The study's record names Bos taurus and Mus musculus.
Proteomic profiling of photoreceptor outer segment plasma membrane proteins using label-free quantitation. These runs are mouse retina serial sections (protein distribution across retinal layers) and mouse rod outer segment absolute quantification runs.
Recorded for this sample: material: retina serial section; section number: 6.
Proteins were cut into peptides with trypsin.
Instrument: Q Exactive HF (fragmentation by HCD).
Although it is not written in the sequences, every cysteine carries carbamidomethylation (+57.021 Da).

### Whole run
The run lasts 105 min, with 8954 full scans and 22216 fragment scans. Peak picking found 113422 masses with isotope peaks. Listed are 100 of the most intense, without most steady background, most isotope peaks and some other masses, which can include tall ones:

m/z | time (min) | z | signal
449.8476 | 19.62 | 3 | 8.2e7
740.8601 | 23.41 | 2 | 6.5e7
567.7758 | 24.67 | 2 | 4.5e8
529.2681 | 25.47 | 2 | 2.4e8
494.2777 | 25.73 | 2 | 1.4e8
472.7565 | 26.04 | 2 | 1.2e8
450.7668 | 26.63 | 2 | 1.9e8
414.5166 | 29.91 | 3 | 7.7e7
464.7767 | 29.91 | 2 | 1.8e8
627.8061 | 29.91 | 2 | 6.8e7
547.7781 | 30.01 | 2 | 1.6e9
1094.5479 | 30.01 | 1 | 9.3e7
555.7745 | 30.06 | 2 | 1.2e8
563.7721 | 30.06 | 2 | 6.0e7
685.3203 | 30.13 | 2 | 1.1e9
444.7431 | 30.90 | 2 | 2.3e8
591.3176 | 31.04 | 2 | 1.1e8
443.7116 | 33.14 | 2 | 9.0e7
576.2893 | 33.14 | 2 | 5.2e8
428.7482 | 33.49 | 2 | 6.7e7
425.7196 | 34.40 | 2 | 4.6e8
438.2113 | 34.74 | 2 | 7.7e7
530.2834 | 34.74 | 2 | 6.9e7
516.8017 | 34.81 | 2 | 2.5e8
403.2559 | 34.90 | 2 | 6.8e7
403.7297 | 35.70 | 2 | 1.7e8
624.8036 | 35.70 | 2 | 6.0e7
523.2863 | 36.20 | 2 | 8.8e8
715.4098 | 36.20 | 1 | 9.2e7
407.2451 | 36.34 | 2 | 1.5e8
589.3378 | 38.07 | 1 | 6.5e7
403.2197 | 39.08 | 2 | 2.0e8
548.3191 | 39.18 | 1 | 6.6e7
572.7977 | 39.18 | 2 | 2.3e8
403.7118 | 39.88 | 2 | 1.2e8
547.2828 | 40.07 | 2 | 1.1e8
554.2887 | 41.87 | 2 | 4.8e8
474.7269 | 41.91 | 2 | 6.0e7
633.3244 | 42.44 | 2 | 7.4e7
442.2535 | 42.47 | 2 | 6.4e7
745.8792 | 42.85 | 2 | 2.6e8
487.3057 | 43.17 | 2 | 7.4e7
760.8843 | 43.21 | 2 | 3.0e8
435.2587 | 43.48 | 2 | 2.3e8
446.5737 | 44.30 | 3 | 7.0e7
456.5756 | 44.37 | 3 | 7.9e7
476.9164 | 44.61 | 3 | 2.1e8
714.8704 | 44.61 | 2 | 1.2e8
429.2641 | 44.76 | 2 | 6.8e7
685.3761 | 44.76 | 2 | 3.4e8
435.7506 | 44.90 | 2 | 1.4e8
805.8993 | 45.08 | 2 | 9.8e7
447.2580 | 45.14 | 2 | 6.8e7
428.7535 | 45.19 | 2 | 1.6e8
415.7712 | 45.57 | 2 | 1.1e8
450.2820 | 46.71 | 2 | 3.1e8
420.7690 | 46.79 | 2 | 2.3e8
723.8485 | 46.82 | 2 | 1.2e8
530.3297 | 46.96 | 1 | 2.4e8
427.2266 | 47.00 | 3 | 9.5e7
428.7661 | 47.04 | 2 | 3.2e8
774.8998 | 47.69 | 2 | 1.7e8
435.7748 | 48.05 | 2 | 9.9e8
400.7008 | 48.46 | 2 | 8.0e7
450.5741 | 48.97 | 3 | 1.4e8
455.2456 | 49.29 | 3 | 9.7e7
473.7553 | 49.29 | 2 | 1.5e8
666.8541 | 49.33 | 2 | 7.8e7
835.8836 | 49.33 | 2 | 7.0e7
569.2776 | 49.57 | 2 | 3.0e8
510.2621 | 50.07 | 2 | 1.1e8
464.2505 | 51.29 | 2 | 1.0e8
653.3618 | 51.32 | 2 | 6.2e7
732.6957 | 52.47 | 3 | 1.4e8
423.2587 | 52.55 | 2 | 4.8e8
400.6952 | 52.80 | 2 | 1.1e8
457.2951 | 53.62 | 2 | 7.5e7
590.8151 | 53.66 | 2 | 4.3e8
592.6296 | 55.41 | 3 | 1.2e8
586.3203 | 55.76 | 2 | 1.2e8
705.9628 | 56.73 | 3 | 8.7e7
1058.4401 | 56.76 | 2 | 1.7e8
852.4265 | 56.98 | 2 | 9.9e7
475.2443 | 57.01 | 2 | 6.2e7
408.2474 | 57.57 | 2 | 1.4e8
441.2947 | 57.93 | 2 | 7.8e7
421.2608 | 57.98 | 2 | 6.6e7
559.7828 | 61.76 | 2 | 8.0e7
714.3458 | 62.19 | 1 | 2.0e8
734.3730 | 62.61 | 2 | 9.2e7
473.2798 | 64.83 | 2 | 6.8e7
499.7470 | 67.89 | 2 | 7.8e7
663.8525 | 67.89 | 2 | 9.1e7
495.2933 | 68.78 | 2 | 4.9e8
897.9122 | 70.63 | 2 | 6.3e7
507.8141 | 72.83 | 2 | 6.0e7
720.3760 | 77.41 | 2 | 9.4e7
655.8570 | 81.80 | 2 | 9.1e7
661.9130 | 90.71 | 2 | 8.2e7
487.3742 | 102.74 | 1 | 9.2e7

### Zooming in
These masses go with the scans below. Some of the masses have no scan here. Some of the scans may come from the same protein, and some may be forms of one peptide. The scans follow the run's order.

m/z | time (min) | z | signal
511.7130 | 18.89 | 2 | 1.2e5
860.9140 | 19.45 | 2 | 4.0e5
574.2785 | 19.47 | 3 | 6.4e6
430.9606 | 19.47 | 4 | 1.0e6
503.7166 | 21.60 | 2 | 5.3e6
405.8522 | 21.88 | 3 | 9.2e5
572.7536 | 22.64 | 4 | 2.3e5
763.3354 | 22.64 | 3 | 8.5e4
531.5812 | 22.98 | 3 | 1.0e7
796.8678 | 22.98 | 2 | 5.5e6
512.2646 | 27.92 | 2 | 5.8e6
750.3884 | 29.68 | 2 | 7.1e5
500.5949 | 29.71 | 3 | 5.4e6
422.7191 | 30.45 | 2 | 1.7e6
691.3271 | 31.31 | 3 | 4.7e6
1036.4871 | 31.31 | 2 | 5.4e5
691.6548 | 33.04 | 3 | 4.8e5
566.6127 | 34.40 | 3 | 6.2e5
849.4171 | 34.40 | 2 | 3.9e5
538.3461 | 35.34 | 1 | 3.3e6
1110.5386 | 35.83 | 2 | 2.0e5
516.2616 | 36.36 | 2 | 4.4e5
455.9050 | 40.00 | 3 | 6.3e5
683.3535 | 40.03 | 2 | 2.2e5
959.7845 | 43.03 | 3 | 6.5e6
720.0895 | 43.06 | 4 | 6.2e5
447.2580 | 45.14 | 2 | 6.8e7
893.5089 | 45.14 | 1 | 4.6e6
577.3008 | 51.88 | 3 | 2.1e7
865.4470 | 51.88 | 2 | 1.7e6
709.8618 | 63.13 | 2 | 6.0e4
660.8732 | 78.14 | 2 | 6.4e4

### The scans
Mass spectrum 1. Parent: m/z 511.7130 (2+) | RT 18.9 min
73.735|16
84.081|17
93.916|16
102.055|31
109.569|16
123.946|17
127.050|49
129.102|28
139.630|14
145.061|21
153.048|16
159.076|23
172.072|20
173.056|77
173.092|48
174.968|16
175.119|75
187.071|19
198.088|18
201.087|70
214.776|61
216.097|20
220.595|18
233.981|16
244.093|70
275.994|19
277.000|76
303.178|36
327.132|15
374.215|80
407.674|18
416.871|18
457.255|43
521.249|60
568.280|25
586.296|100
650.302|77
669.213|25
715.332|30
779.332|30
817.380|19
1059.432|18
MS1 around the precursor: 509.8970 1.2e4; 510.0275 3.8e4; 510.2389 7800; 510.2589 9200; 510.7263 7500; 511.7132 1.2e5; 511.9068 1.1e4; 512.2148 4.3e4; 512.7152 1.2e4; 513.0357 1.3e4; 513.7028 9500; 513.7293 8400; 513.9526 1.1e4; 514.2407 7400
Labelled peaks: y1 at 175.12, y2 at 303.18, y3 at 374.22, y4 at 521.25, y5 at 650.30, y6 at 779.33, b2 at 173.06, b3 at 244.09, y4-CH4SO at 457.26, y5-CH4SO at 586.30, y6-CH4SO at 715.33, a2 at 145.06, a3 at 216.10, immonium E at 102.06
Peptide call: GDAEEM(ox)AQR 99%
From: Band 4.1-like protein 2 (Epb41l2, O70318)

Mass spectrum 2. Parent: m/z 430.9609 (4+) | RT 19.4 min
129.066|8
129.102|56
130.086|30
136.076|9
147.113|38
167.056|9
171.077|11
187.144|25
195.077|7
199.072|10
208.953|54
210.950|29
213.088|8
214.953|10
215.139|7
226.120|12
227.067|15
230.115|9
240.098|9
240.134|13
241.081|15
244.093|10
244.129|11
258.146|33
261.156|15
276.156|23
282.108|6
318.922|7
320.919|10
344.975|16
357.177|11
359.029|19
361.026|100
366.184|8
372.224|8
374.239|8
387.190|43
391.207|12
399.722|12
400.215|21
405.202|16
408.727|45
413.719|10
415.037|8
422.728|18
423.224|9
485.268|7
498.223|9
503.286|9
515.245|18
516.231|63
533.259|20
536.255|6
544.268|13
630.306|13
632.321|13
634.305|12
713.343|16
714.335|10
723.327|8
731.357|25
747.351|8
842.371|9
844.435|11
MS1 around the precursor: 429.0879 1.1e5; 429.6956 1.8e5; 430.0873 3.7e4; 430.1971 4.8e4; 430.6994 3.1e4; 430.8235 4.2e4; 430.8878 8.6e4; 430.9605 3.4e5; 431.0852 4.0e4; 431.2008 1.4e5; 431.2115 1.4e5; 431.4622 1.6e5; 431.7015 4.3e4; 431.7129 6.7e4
Labelled peaks: y1 at 147.11, y2 at 276.16, y3 at 405.20, y4 at 533.26, y5 at 634.31, b2 at 244.13, b3 at 372.22, b5 at 630.31, b6 at 731.36, b6^2+ at 366.18, b7 at 844.44, b7^2+ at 422.73, b9^2+ at 544.27, y1-H2O at 129.10, y1-NH3 at 130.09, y2-H2O at 258.15, y3-H2O at 387.19, y4-H2O at 515.25, y4-NH3 at 516.23, b2-H2O at 226.12, b6-H2O at 713.34, b6-NH3 at 714.34, b6-H2O^2+ at 357.18, b7-H2O^2+ at 413.72, TI-CO internal at 187.14, TI internal at 215.14, TQ internal at 230.12, QD internal at 244.09
Peptide call: KDKEETIQDTQEEK 99%
From: Band 4.1-like protein 2 (Epb41l2, O70318)

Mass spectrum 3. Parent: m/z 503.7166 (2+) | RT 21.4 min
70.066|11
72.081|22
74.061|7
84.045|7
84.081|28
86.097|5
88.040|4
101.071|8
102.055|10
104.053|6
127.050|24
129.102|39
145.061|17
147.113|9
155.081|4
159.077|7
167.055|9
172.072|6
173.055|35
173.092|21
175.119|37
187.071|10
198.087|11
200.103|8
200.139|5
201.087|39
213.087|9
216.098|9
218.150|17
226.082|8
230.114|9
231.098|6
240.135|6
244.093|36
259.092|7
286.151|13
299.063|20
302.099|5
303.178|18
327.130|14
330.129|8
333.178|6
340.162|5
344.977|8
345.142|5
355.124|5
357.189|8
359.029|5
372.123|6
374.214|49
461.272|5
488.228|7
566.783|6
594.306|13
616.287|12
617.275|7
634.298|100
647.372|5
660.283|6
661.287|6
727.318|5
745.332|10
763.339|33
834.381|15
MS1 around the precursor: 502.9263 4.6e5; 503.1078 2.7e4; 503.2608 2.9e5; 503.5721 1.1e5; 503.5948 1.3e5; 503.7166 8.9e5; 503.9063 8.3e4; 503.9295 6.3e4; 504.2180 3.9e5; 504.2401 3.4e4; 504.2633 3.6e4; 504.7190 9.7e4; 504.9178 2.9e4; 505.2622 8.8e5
Relative to scan 1, this peptide measures about 15.99 Da lighter. Recurring here: scan 1's b2, b3, y1, y2 and y3. Shifted by that mass: that scan's y5 to 634.30, y6 to 763.34.
Labelled peaks: y1 at 175.12, y2 at 303.18, y3 at 374.21, y5 at 634.30, y6 at 763.34, y7 at 834.38, b2 at 173.06, b3 at 244.09, y2-NH3 at 286.15, y3-NH3 at 357.19, y4-NH3 at 488.23, y5-H2O at 616.29, y5-NH3 at 617.28, y6-H2O at 745.33, b3-H2O at 226.08, b4-H2O at 355.12, a2 at 145.06, a3 at 216.10, DA-CO internal at 159.08, AE-CO internal at 173.09, DA internal at 187.07, AQ internal at 200.10, AE internal at 201.09, EE-CO internal at 231.10, EE internal at 259.09, AEE internal at 330.13, immonium E-H2O at 84.05, immonium D at 88.04, immonium Q at 101.07, immonium E at 102.06, immonium M at 104.05
Peptide call: GDAEEMAQR 99%
From: Band 4.1-like protein 2 (Epb41l2, O70318)

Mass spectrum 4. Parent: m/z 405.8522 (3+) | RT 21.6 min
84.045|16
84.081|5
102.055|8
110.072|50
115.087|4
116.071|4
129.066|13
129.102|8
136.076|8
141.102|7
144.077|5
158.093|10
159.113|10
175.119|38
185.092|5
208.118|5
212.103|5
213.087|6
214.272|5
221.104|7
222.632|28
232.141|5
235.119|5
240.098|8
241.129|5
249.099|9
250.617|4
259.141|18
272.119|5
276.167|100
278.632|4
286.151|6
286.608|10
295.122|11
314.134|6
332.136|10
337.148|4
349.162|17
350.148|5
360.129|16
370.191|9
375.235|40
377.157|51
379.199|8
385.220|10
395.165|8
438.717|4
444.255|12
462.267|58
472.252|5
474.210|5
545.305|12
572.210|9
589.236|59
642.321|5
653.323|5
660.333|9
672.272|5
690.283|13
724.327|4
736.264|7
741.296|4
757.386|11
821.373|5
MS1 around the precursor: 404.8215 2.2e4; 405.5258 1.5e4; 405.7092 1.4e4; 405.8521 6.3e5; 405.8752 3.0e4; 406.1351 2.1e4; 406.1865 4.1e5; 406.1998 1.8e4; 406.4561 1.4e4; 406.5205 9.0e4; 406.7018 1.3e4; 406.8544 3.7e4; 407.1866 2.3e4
Labelled peaks: y1 at 175.12, y2 at 276.17, y3 at 375.24, y4 at 462.27, y6 at 724.33, b3 at 395.17, y1-NH3 at 158.09, y2-NH3 at 259.14, y4-H2O at 444.26, y4-H2O^2+ at 222.63, y5-CH4SO at 545.31, y6-CH4SO at 660.33, y7-CH4SO at 757.39, b2-H2O at 240.10, b3-H2O at 377.16, b4-H2O at 474.21, b5-H2O at 589.24, b5-H2O^2+ at 295.12, b6-CH4SO at 690.28, a1 at 102.06, PD-CO internal at 185.09, PD internal at 213.09, HP internal at 235.12, HPD internal at 350.15, immonium E-H2O at 84.05, immonium H at 110.07
Peptide call: EQHPDM(ox)SVTR 99%
From: Band 4.1-like protein 2 (Epb41l2, O70318)

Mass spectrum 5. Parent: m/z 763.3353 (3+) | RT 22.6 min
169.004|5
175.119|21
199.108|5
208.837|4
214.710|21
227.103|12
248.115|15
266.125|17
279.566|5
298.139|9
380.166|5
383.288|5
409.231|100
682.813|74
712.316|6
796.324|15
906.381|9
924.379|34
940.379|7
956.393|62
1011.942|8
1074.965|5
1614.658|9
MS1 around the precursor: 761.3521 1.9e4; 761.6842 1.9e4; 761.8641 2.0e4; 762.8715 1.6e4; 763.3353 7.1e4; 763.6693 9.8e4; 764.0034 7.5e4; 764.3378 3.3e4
Labelled peaks: y1 at 175.12, y3 at 409.23, y11^2+ at 682.81, y18^2+ at 1011.94, b3 at 266.13, b5 at 380.17, b10 at 924.38, b18^2+ at 940.38, b3-H2O at 248.12, b10-H2O at 906.38
Peptide call: GAHGGTAEQDPREEAEEDPHR 90%
From: Band 4.1-like protein 2 (Epb41l2, O70318)

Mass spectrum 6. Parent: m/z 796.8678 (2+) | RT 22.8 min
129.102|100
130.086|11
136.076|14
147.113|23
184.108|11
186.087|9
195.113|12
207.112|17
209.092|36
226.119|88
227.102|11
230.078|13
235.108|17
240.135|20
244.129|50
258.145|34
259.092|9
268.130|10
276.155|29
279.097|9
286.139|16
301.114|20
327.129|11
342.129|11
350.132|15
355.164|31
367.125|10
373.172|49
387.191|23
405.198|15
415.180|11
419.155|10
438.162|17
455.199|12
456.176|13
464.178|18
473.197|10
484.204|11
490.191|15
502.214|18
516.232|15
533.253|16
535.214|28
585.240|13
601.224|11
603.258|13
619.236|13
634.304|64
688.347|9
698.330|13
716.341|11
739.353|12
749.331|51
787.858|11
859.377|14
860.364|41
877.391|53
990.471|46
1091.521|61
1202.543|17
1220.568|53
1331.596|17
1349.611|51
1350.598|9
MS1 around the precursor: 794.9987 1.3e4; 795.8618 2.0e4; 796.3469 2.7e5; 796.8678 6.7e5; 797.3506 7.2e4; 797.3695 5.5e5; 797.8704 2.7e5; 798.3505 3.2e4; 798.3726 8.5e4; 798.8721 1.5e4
Against scan 2, this peptide measures about 128.09 Da lighter. The peaks in common include scan 2's y1, y2, y3, y4 and y5. Moved by the same mass: scan 2's b3 to 244.13 (b2 here), b5 to 502.21 (b4 here), b6 to 603.26 (b5 here), b7 to 716.34 (b6 here).
Labelled peaks: y1 at 147.11, y2 at 276.16, y3 at 405.20, y4 at 533.25, y5 at 634.30, y6 at 749.33, y7 at 877.39, y8 at 990.47, y9 at 1091.52, y10 at 1220.57, y11 at 1349.61, y12^2+ at 739.35, b2 at 244.13, b3 at 373.17, b4 at 502.21, b5 at 603.26, b6 at 716.34, y1-H2O at 129.10, y1-NH3 at 130.09, y2-H2O at 258.15, y3-H2O at 387.19, y4-NH3 at 516.23, y7-H2O at 859.38, y7-NH3 at 860.36, y10-H2O at 1202.54, y11-H2O at 1331.60, b2-H2O at 226.12, b2-NH3 at 227.10, b3-H2O at 355.16, b4-H2O at 484.20, b6-H2O at 698.33, a6 at 688.35, precursor-H2O^2+ at 787.86, EE internal at 259.09, QDTQ internal at 473.20
Peptide call: DKEETIQDTQEEK 99%
From: Band 4.1-like protein 2 (Epb41l2, O70318)

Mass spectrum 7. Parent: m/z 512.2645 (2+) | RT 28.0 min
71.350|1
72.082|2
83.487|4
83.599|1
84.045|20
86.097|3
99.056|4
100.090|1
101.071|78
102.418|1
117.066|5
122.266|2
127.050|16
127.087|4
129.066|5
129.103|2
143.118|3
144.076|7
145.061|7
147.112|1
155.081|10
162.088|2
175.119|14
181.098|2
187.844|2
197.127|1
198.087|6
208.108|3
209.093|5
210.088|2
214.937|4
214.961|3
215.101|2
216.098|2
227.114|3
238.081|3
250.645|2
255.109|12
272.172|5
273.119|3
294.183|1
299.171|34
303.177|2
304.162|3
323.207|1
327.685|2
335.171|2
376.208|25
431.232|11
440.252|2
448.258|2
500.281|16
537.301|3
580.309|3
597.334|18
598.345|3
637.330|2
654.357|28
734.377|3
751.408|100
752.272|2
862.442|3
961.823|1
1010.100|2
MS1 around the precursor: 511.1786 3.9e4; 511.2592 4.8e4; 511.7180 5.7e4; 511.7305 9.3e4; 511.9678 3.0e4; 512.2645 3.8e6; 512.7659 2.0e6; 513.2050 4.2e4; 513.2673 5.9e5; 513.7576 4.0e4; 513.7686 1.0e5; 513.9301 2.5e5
Labelled peaks: y1 at 175.12, y2 at 304.16, y4 at 500.28, y5 at 597.33, y5^2+ at 299.17, y6 at 654.36, y6^2+ at 327.69, y7 at 751.41, y7^2+ at 376.21, b2 at 145.06, b3 at 273.12, y5-NH3 at 580.31, y6-NH3 at 637.33, y7-NH3 at 734.38, y8-NH3 at 862.44, y8-H2O^2+ at 431.23, b2-H2O at 127.05, b3-H2O at 255.11, a2 at 117.07, PG-CO internal at 127.09, PG internal at 155.08, PV internal at 197.13, SQ-H2O internal at 198.09, SQ internal at 216.10, PPV internal at 294.18, PGPPV internal at 448.26, immonium V at 72.08, immonium E-H2O at 84.05, immonium Q at 101.07
Peptide call: GSQPGPPVER 99%
From: Band 4.1-like protein 2 (Epb41l2, O70318)

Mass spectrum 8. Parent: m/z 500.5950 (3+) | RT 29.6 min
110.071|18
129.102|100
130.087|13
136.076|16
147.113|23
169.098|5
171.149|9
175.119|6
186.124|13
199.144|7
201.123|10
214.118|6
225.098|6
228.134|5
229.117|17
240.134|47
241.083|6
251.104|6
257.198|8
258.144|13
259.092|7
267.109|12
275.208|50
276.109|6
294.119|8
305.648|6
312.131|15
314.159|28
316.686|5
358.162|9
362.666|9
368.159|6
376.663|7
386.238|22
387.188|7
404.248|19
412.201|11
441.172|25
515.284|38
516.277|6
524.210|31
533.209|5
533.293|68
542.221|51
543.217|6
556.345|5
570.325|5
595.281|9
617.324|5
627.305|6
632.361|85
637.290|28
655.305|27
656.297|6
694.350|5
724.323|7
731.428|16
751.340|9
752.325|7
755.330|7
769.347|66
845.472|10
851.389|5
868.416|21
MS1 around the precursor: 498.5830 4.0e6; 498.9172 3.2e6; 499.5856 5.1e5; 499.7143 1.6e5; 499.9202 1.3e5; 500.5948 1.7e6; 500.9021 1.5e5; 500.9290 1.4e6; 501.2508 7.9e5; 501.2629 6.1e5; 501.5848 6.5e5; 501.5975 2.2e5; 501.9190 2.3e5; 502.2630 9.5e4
Labelled peaks: y1 at 147.11, y2 at 275.21, y3 at 404.25, y4 at 533.29, y5 at 632.36, y5^2+ at 316.69, y6 at 731.43, y7 at 845.47, b3 at 312.13, b4 at 441.17, b5 at 542.22, b6 at 655.31, b7 at 769.35, b8 at 868.42, y1-H2O at 129.10, y1-NH3 at 130.09, y2-H2O at 257.20, y3-H2O at 386.24, y4-H2O at 515.28, y4-H2O^2+ at 258.14, b3-H2O at 294.12, b5-H2O at 524.21, b6-H2O at 637.29, b7-H2O at 751.34, b7-NH3 at 752.33, b7-NH3^2+ at 376.66, b8-NH3 at 851.39, a6 at 627.31, VV-CO internal at 171.15, NV-CO internal at 186.12, VV internal at 199.14, VE-CO internal at 201.12, NV internal at 214.12, SH internal at 225.10, LN internal at 228.13, VE internal at 229.12, EE-H2O internal at 241.08, EE internal at 259.09, HE internal at 267.11, VEE internal at 358.16, HET internal at 368.16, EEK internal at 387.19, immonium H at 110.07
Peptide call: SSHETLNVVEEKK 99%
From: Band 4.1-like protein 2 (Epb41l2, O70318)

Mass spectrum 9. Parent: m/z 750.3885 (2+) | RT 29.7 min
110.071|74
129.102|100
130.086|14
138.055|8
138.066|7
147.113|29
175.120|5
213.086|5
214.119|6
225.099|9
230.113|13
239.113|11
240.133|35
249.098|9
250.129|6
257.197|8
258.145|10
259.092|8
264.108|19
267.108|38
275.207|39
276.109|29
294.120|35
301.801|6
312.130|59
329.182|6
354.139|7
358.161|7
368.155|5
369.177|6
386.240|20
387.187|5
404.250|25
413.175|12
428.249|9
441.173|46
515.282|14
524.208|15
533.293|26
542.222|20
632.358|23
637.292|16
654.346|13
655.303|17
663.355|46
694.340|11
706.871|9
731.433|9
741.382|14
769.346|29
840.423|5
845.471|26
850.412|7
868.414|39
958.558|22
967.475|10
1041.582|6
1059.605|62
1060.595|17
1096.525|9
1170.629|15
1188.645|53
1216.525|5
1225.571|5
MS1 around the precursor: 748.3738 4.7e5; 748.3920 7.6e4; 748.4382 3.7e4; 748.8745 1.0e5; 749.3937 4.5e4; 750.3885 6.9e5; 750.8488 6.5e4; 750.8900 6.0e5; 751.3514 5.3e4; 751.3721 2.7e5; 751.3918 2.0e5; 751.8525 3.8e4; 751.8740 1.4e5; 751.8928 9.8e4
Same neutral mass as scan 8, in a different charge state and at about the same time. Recurring here: that scan's b8, y1, y2, y3, y4, y5, y6 and y7.
Labelled peaks: y1 at 147.11, y2 at 275.21, y3 at 404.25, y4 at 533.29, y5 at 632.36, y6 at 731.43, y7 at 845.47, y8 at 958.56, y9 at 1059.61, y10 at 1188.65, y11^2+ at 663.36, y12^2+ at 706.87, b3 at 312.13, b4 at 441.17, b5 at 542.22, b6 at 655.30, b7 at 769.35, b8 at 868.41, b9 at 967.48, b10 at 1096.53, b11 at 1225.57, y1-H2O at 129.10, y1-NH3 at 130.09, y2-H2O at 257.20, y3-H2O at 386.24, y4-H2O at 515.28, y10-H2O at 1170.63, y11-H2O^2+ at 654.35, b3-H2O at 294.12, b5-H2O at 524.21, b6-H2O at 637.29, b8-H2O at 850.41, a4 at 413.18, a8 at 840.42, precursor-H2O^2+ at 741.38, NV internal at 214.12, SH internal at 225.10, HE-CO internal at 239.11, EK-H2O internal at 240.13, HE-H2O internal at 249.10, EK internal at 258.15, EE internal at 259.09, HE internal at 267.11, TLN internal at 329.18, SHE internal at 354.14, VEE internal at 358.16, HET internal at 368.16, EEK-H2O internal at 369.18, EEK internal at 387.19, TLNV internal at 428.25, immonium H at 110.07
Peptide call: SSHETLNVVEEKK 99%
From: Band 4.1-like protein 2 (Epb41l2, O70318)

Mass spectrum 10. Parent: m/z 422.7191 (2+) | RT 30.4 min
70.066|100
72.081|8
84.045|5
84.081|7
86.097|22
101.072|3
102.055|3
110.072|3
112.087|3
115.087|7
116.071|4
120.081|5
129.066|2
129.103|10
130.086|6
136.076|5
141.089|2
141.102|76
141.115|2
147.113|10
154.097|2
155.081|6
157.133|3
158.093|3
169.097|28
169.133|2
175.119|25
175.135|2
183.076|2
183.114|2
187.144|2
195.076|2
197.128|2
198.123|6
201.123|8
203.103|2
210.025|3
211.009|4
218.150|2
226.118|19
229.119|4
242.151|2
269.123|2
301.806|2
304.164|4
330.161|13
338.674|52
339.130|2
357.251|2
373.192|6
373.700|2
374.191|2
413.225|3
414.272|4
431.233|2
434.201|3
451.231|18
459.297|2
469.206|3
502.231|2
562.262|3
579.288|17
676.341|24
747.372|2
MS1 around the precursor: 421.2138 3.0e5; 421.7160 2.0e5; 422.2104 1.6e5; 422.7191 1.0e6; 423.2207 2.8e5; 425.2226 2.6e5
Labelled peaks: y1 at 175.12, y2 at 304.16, y3 at 451.23, y4 at 579.29, y5 at 676.34, y5^2+ at 338.67, y6 at 747.37, y6^2+ at 374.19, b2 at 169.10, y1-NH3 at 158.09, y3-NH3 at 434.20, y4-NH3 at 562.26, y5-NH3^2+ at 330.16, a2 at 141.10, PQ-CO internal at 198.12, PQ internal at 226.12, PQFE internal at 502.23, immonium P at 70.07, immonium E-H2O at 84.05, immonium Q at 101.07, immonium E at 102.06, immonium R-NH3 at 112.09, immonium F at 120.08
Peptide call: PAPQFER 99%
From: Band 4.1-like protein 2 (Epb41l2, O70318)

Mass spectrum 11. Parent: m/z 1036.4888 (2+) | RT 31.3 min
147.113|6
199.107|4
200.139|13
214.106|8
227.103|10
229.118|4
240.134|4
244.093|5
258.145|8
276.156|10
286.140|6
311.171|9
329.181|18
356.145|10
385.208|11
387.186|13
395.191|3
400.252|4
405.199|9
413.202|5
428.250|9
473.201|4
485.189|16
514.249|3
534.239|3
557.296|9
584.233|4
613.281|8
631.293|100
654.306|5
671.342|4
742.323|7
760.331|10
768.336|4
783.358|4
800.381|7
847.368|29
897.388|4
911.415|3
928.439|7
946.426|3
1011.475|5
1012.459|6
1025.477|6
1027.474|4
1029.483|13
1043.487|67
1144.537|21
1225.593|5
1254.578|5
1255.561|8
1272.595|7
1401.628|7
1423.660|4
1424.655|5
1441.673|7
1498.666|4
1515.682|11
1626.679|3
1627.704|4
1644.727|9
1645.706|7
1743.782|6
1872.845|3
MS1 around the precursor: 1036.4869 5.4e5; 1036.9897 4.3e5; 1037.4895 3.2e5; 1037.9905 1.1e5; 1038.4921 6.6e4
Labelled peaks: y1 at 147.11, y2 at 276.16, y3 at 405.20, y4 at 534.24, y5 at 631.29, y6 at 760.33, y7 at 847.37, y8 at 946.43, y9 at 1043.49, y10 at 1144.54, y11 at 1272.60, y12 at 1401.63, y13 at 1515.68, y14 at 1644.73, y15 at 1743.78, y16 at 1872.85, b2 at 200.14, b3 at 329.18, b4 at 428.25, b5 at 557.30, b6 at 671.34, b7 at 800.38, b8 at 928.44, b9 at 1029.48, b11 at 1225.59, b13 at 1441.67, y2-H2O at 258.15, y3-H2O at 387.19, y5-H2O at 613.28, y6-H2O at 742.32, y9-H2O at 1025.48, y11-H2O at 1254.58, y11-NH3 at 1255.56, y13-NH3 at 1498.67, y14-NH3 at 1627.70, b3-H2O at 311.17, b6-NH3 at 654.31, b7-NH3 at 783.36, b8-NH3 at 911.42, b9-H2O at 1011.48, b9-NH3 at 1012.46, b13-H2O at 1423.66, b13-NH3 at 1424.66, a4 at 400.25, precursor-H2O^2+ at 1027.47, TP internal at 199.11, EP internal at 227.10, EV internal at 229.12, EN internal at 244.09, EPE internal at 356.15, TPVS internal at 385.21, PVSE internal at 413.20, NEQT internal at 473.20, EPEE internal at 485.19
Peptide call: AKEVENEQTPVSEPEEEK 99%
From: Band 4.1-like protein 2 (Epb41l2, O70318)

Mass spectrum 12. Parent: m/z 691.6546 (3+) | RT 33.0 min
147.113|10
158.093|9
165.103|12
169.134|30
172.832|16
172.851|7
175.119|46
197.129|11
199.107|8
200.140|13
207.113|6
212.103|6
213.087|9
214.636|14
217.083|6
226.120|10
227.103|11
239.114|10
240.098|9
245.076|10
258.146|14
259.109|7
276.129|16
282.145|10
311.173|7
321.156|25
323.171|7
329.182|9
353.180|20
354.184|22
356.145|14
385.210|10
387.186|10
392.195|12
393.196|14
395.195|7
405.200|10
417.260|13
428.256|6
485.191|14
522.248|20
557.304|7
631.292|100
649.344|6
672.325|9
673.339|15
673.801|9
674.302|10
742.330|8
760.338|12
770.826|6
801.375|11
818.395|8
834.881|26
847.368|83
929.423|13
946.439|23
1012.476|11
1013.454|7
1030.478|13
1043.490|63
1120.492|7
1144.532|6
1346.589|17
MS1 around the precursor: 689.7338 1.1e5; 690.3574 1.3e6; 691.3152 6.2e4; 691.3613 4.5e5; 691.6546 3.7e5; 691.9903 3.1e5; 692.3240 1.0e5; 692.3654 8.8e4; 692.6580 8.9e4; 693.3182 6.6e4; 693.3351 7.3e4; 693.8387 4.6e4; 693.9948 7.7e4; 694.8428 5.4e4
Compared with scan 11, the neutral mass is about 0.98 Da heavier. Recurring here: that scan's y1, y3, y5, y6, y7, y8, y9 and y10. Moved by the same mass: scan 11's b6 to 672.33, b7 to 801.38, b8 to 929.42, b9 to 1030.48.
Labelled peaks: y1 at 147.11, y3 at 405.20, y5 at 631.29, y6 at 760.34, y7 at 847.37, y8 at 946.44, y9 at 1043.49, y9^2+ at 522.25, y10 at 1144.53, b2 at 200.14, b3 at 329.18, b4 at 428.26, b6 at 672.33, b7 at 801.38, b8 at 929.42, b9 at 1030.48, b15^2+ at 834.88, y2-H2O at 258.15, y3-H2O at 387.19, y4-NH3^2+ at 259.11, y6-H2O at 742.33, b3-H2O at 311.17, b9-H2O at 1012.48, b9-NH3 at 1013.45, PV-CO internal at 169.13, PV internal at 197.13, TP internal at 199.11, SE internal at 217.08, EP internal at 227.10, EN(deam) internal at 245.08, EPE internal at 356.15, TPVS internal at 385.21, EPEE internal at 485.19
Peptide call: AKEVEN(deam)EQTPVSEPEEEK 98%
From: Band 4.1-like protein 2 (Epb41l2, O70318)

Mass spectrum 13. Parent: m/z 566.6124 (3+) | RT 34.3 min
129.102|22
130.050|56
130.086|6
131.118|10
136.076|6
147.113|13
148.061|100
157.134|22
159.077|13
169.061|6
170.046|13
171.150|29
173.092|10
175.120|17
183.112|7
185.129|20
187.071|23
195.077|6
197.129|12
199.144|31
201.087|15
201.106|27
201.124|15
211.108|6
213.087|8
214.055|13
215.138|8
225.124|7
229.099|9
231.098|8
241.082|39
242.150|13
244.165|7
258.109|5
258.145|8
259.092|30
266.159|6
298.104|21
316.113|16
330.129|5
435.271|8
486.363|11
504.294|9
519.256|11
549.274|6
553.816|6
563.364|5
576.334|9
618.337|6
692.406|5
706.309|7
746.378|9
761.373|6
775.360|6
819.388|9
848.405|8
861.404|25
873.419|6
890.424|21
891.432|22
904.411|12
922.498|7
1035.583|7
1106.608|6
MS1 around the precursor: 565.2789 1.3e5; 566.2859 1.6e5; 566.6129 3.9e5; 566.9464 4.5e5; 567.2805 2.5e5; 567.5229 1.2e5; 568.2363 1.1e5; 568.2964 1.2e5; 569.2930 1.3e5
Labelled peaks: y1 at 148.06, b2 at 199.14, b4 at 435.27, b5 at 563.36, b6 at 692.41, b8 at 922.50, b9 at 1035.58, b10 at 1106.61, b10^2+ at 553.82, b11^2+ at 618.34, y1-H2O at 130.05, y2-H2O at 259.09, y3-H2O at 316.11, a2 at 171.15, AEE internal at 330.13
Peptide call: VVVHKETELAEEGEE 99%
From: Band 4.1-like protein 2 (Epb41l2, O70318)

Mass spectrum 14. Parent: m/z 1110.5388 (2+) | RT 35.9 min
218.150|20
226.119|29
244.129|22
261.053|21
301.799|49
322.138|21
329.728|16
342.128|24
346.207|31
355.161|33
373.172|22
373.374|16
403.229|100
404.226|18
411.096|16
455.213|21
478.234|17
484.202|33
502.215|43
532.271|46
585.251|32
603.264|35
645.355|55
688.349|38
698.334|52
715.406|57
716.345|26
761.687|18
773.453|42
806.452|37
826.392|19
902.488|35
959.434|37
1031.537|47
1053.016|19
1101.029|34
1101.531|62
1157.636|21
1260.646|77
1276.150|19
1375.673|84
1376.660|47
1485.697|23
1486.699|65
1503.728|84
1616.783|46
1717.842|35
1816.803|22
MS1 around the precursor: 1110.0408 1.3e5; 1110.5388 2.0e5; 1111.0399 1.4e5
Labelled peaks: y2 at 218.15, y4 at 346.21, y5 at 403.23, y6 at 532.27, y7 at 645.36, y8 at 773.45, y9 at 902.49, y10 at 1031.54, y12 at 1260.65, y13 at 1375.67, y13^2+ at 688.35, y14 at 1503.73, y16 at 1717.84, b2 at 244.13, b3 at 373.17, b4 at 502.22, b5 at 603.26, b6 at 716.35, b8 at 959.43, y14-H2O at 1485.70, y14-NH3 at 1486.70, b2-H2O at 226.12, b3-H2O at 355.16, b4-H2O at 484.20, b5-H2O at 585.25, b6-H2O at 698.33, b7-H2O at 826.39, precursor-H2O^2+ at 1101.03, precursor-NH3^2+ at 1101.53
Peptide call: DKEETIQDTQEEKLEGGAAK isolated at M+1 99%
From: Band 4.1-like protein 2 (Epb41l2, O70318)

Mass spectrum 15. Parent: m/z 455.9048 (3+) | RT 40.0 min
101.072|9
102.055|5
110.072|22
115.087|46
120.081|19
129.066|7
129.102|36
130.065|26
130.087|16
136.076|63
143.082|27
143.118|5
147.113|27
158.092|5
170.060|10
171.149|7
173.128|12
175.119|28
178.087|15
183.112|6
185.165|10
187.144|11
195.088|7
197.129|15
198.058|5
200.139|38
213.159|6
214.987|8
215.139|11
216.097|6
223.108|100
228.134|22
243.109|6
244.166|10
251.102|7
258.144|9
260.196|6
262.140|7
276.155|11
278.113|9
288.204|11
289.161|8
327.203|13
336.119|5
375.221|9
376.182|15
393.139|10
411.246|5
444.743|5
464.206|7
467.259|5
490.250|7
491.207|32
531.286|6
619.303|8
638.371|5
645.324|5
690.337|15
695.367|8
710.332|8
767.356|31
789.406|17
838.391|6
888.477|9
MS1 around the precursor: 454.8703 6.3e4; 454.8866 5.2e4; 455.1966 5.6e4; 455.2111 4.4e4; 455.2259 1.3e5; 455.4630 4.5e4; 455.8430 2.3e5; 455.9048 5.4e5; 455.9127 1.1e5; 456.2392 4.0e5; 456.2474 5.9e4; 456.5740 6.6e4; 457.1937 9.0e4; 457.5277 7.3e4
Labelled peaks: y1 at 147.11, y2 at 262.14, y4 at 376.18, y5 at 491.21, y6 at 619.30, y7 at 690.34, y8 at 789.41, y9 at 888.48, y9^2+ at 444.74, b2 at 251.10, y1-H2O at 129.10, y1-NH3 at 130.09, a2 at 223.11, NLV internal at 327.20, immonium Y at 136.08
Peptide call: SYNLVVAKDGGDK 99%
From: Band 4.1-like protein 2 (Epb41l2, O70318)

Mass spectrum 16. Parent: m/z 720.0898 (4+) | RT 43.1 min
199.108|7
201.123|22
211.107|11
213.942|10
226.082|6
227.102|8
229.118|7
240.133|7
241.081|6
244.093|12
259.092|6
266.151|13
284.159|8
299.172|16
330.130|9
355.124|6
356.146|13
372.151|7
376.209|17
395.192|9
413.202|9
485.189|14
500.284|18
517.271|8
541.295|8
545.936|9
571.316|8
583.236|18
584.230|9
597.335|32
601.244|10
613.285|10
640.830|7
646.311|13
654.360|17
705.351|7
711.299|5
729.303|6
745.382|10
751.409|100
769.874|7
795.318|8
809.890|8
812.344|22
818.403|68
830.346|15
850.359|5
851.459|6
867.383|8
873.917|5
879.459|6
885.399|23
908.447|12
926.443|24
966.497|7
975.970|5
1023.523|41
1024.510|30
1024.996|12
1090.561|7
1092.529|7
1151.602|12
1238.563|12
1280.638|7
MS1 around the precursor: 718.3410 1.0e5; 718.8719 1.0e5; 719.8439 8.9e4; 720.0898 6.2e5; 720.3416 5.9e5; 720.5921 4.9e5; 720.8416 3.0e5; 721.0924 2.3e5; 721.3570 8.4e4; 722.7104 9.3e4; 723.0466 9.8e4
Compared with scan 7, the neutral mass is about 1853.82 Da heavier. Recurring here: that scan's y4, y5, y5^2+, y6, y7 and y7^2+.
Labelled peaks: y4 at 500.28, y5 at 597.34, y5^2+ at 299.17, y6 at 654.36, y7 at 751.41, y7^2+ at 376.21, y8 at 879.46, y9 at 966.50, y10 at 1023.52, y11 at 1151.60, y12 at 1280.64, y12^2+ at 640.83, y13^2+ at 705.35, y14^2+ at 769.87, y15^2+ at 818.40, y15^3+ at 545.94, y17^2+ at 926.44, y18^2+ at 975.97, y19^2+ at 1024.51, b2 at 229.12, b5 at 601.24, b6 at 729.30, b7 at 830.35, y15-NH3^2+ at 809.89, y16-H2O^2+ at 873.92, b2-H2O at 211.11, b5-H2O at 583.24, b5-NH3 at 584.23, b6-H2O at 711.30, b7-H2O at 812.34, a2 at 201.12, TP internal at 199.11, EN-H2O internal at 226.08, EP internal at 227.10, EE-H2O internal at 241.08, EN internal at 244.09, EE internal at 259.09, PVS-H2O internal at 266.15, PVS internal at 284.16, EPE internal at 356.15, NEQ internal at 372.15, PVSE internal at 413.20, EPEE internal at 485.19, PEEEK internal at 613.29
Peptide call: EVENEQTPVSEPEEEKGSQPGPPVER 99%
From: Band 4.1-like protein 2 (Epb41l2, O70318)

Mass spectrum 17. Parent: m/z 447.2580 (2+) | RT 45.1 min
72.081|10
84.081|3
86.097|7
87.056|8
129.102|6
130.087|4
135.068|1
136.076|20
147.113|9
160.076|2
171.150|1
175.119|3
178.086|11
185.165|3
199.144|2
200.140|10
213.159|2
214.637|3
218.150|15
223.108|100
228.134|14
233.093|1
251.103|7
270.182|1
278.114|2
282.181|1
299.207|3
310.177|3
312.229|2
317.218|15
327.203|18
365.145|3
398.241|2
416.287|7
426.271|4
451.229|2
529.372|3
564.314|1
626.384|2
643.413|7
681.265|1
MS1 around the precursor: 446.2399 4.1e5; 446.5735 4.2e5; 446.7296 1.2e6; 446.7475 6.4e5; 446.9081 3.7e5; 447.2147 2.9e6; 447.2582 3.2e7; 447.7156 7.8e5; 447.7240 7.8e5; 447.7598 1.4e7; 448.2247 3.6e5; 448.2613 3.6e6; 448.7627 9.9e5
Relative to scan 15, this peptide measures about 472.19 Da lighter. Recurring here: scan 15's b2 and y1. Moved by the same mass: that scan's y7 to 218.15 (y2 here), y8 to 317.22 (y3 here), y9 to 416.29 (y4 here).
Labelled peaks: y1 at 147.11, y2 at 218.15, y3 at 317.22, y4 at 416.29, y5 at 529.37, y6 at 643.41, b2 at 251.10, b3 at 365.15, y1-H2O at 129.10, y1-NH3 at 130.09, y2-H2O at 200.14, y3-H2O at 299.21, y6-NH3 at 626.38, b2-H2O at 233.09, a2 at 223.11, VV-CO internal at 171.15, LV-CO internal at 185.17, VV internal at 199.14, LV internal at 213.16, NL internal at 228.13, VVA internal at 270.18, YN internal at 278.11, LVV internal at 312.23, NLV internal at 327.20, NLVV internal at 426.27, immonium V at 72.08, immonium K-NH3 at 84.08, immonium L/I at 86.10, immonium N at 87.06, immonium Y at 136.08
Peptide call: SYNLVVAK 99%
From: Band 4.1-like protein 2 (Epb41l2, O70318)

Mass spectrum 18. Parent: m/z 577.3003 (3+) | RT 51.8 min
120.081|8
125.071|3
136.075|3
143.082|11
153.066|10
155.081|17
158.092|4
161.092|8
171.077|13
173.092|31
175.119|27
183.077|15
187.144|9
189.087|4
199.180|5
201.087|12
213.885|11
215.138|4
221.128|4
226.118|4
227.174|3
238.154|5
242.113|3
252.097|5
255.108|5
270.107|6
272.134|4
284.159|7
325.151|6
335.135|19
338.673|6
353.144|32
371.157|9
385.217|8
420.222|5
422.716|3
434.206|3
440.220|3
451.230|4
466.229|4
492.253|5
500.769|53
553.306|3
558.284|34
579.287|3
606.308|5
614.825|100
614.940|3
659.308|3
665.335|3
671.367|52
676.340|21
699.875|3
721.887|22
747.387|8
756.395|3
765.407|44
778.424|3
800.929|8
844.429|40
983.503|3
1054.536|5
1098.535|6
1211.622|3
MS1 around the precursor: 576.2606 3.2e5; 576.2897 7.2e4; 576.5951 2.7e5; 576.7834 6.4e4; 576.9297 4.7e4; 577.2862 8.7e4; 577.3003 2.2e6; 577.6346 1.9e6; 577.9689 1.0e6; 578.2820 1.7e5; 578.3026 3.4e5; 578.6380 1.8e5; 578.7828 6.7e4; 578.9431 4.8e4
Against scan 10, the neutral mass is about 885.46 Da heavier. Recurring here: that scan's y1, y3, y4, y5, y5^2+ and y6.
Labelled peaks: y1 at 175.12, y3 at 451.23, y3^2+ at 226.12, y4 at 579.29, y5 at 676.34, y5^2+ at 338.67, y6 at 747.39, y7 at 844.43, y7^2+ at 422.72, y8^2+ at 500.77, y9^2+ at 558.28, y10^2+ at 614.83, y11^2+ at 671.37, y12^2+ at 721.89, y13^2+ at 765.41, y14^2+ at 800.93, b2 at 201.09, b9 at 983.50, y1-NH3 at 158.09, y3-NH3 at 434.21, y5-NH3 at 659.31, y9-NH3 at 1098.54, y10-NH3 at 1211.62, y10-NH3^2+ at 606.31, y13-H2O^2+ at 756.40, b2-H2O at 183.08, b3-H2O at 270.11, b4-H2O at 371.16, a2 at 173.09, ST-CO internal at 161.09, ST-H2O internal at 171.08, TL-CO internal at 187.14, ST internal at 189.09, LI-CO internal at 199.18, TL internal at 215.14, LI internal at 227.17, DR internal at 272.13, IDR internal at 385.22, immonium F at 120.08
Peptide call: EASTLIDRPAPQFER 99%
From: Band 4.1-like protein 2 (Epb41l2, O70318)

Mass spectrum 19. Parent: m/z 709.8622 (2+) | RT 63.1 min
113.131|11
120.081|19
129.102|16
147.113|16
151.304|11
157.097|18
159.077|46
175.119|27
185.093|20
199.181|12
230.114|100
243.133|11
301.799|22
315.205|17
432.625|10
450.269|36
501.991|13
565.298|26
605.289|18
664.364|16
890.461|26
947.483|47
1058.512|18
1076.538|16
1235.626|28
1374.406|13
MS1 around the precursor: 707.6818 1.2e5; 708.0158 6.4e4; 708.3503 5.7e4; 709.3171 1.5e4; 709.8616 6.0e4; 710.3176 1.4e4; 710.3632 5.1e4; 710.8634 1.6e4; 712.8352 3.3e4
Labelled peaks: y1 at 147.11, y4 at 450.27, y5 at 565.30, y6 at 664.36, y8 at 890.46, y9 at 947.48, b2 at 159.08, b3 at 230.11, y1-H2O at 129.10, y10-H2O at 1058.51, LE internal at 243.13, immonium F at 120.08
Peptide call: TGALEGPEVDGFVK 99%
From: Secretagogin (Scgn, Q91WD9)

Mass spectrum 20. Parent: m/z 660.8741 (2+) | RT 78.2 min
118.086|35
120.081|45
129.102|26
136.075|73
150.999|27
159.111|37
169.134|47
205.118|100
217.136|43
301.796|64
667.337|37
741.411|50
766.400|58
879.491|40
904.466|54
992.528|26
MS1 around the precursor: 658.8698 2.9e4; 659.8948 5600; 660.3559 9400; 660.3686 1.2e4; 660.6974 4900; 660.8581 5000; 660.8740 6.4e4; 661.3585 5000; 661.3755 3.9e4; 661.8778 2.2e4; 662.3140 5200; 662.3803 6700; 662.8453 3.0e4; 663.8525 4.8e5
Labelled peaks: y1 at 118.09, y2 at 205.12, b6 at 741.41, b7 at 904.47, immonium Y at 136.08
Peptide call: KQIEELYLVSV 90%
From: Long-chain-fatty-acid--CoA ligase 6 (Acsl6, Q91WC3)

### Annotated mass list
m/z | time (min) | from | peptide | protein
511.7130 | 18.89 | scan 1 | GDAEEM(ox)AQR | Epb41l2
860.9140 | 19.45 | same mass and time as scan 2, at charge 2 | KDKEETIQDTQEEK | Epb41l2
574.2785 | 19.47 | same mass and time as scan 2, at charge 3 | KDKEETIQDTQEEK | Epb41l2
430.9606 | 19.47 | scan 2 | KDKEETIQDTQEEK | Epb41l2
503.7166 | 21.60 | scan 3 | GDAEEMAQR | Epb41l2
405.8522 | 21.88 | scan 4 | EQHPDM(ox)SVTR | Epb41l2
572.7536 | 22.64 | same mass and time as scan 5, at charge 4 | GAHGGTAEQDPREEAEEDPHR | Epb41l2
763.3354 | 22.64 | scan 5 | GAHGGTAEQDPREEAEEDPHR | Epb41l2
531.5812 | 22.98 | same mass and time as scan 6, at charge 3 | DKEETIQDTQEEK | Epb41l2
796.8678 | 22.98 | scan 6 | DKEETIQDTQEEK | Epb41l2
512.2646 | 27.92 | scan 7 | GSQPGPPVER | Epb41l2
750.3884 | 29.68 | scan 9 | SSHETLNVVEEKK | Epb41l2
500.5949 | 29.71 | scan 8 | SSHETLNVVEEKK | Epb41l2
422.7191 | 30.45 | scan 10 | PAPQFER | Epb41l2
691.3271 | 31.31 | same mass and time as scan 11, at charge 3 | AKEVENEQTPVSEPEEEK | Epb41l2
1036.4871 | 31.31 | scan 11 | AKEVENEQTPVSEPEEEK | Epb41l2
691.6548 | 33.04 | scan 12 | AKEVEN(deam)EQTPVSEPEEEK | Epb41l2
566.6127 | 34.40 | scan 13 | VVVHKETELAEEGEE | Epb41l2
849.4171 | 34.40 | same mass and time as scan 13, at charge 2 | VVVHKETELAEEGEE | Epb41l2
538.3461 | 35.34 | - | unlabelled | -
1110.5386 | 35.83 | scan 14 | DKEETIQDTQEEKLEGGAAK isolated at M+1 | Epb41l2
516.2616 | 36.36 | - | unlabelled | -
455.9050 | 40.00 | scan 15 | SYNLVVAKDGGDK | Epb41l2
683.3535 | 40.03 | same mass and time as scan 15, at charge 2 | SYNLVVAKDGGDK | Epb41l2
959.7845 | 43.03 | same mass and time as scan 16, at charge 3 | EVENEQTPVSEPEEEKGSQPGPPVER | Epb41l2
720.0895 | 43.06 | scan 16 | EVENEQTPVSEPEEEKGSQPGPPVER | Epb41l2
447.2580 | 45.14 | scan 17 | SYNLVVAK | Epb41l2
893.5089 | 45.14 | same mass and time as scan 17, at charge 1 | SYNLVVAK | Epb41l2
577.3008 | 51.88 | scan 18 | EASTLIDRPAPQFER | Epb41l2
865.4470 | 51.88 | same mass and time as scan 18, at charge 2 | EASTLIDRPAPQFER | Epb41l2
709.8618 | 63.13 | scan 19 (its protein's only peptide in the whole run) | TGALEGPEVDGFVK | Scgn (rests on one peptide)
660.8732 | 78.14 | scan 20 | KQIEELYLVSV | Acsl6

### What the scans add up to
- Scans 1, 2, 3, 4, 5, 6, 7, 8, 9, 10, 11, 12, 13, 14, 15, 16, 17 and 18: 15 peptides of Band 4.1-like protein 2 (Epb41l2, O70318). These scans cover residues 27-54, 86-98, 126-134, 164-184, 520-534, 665-677, 811-831 and 964-988 of its 988 residues.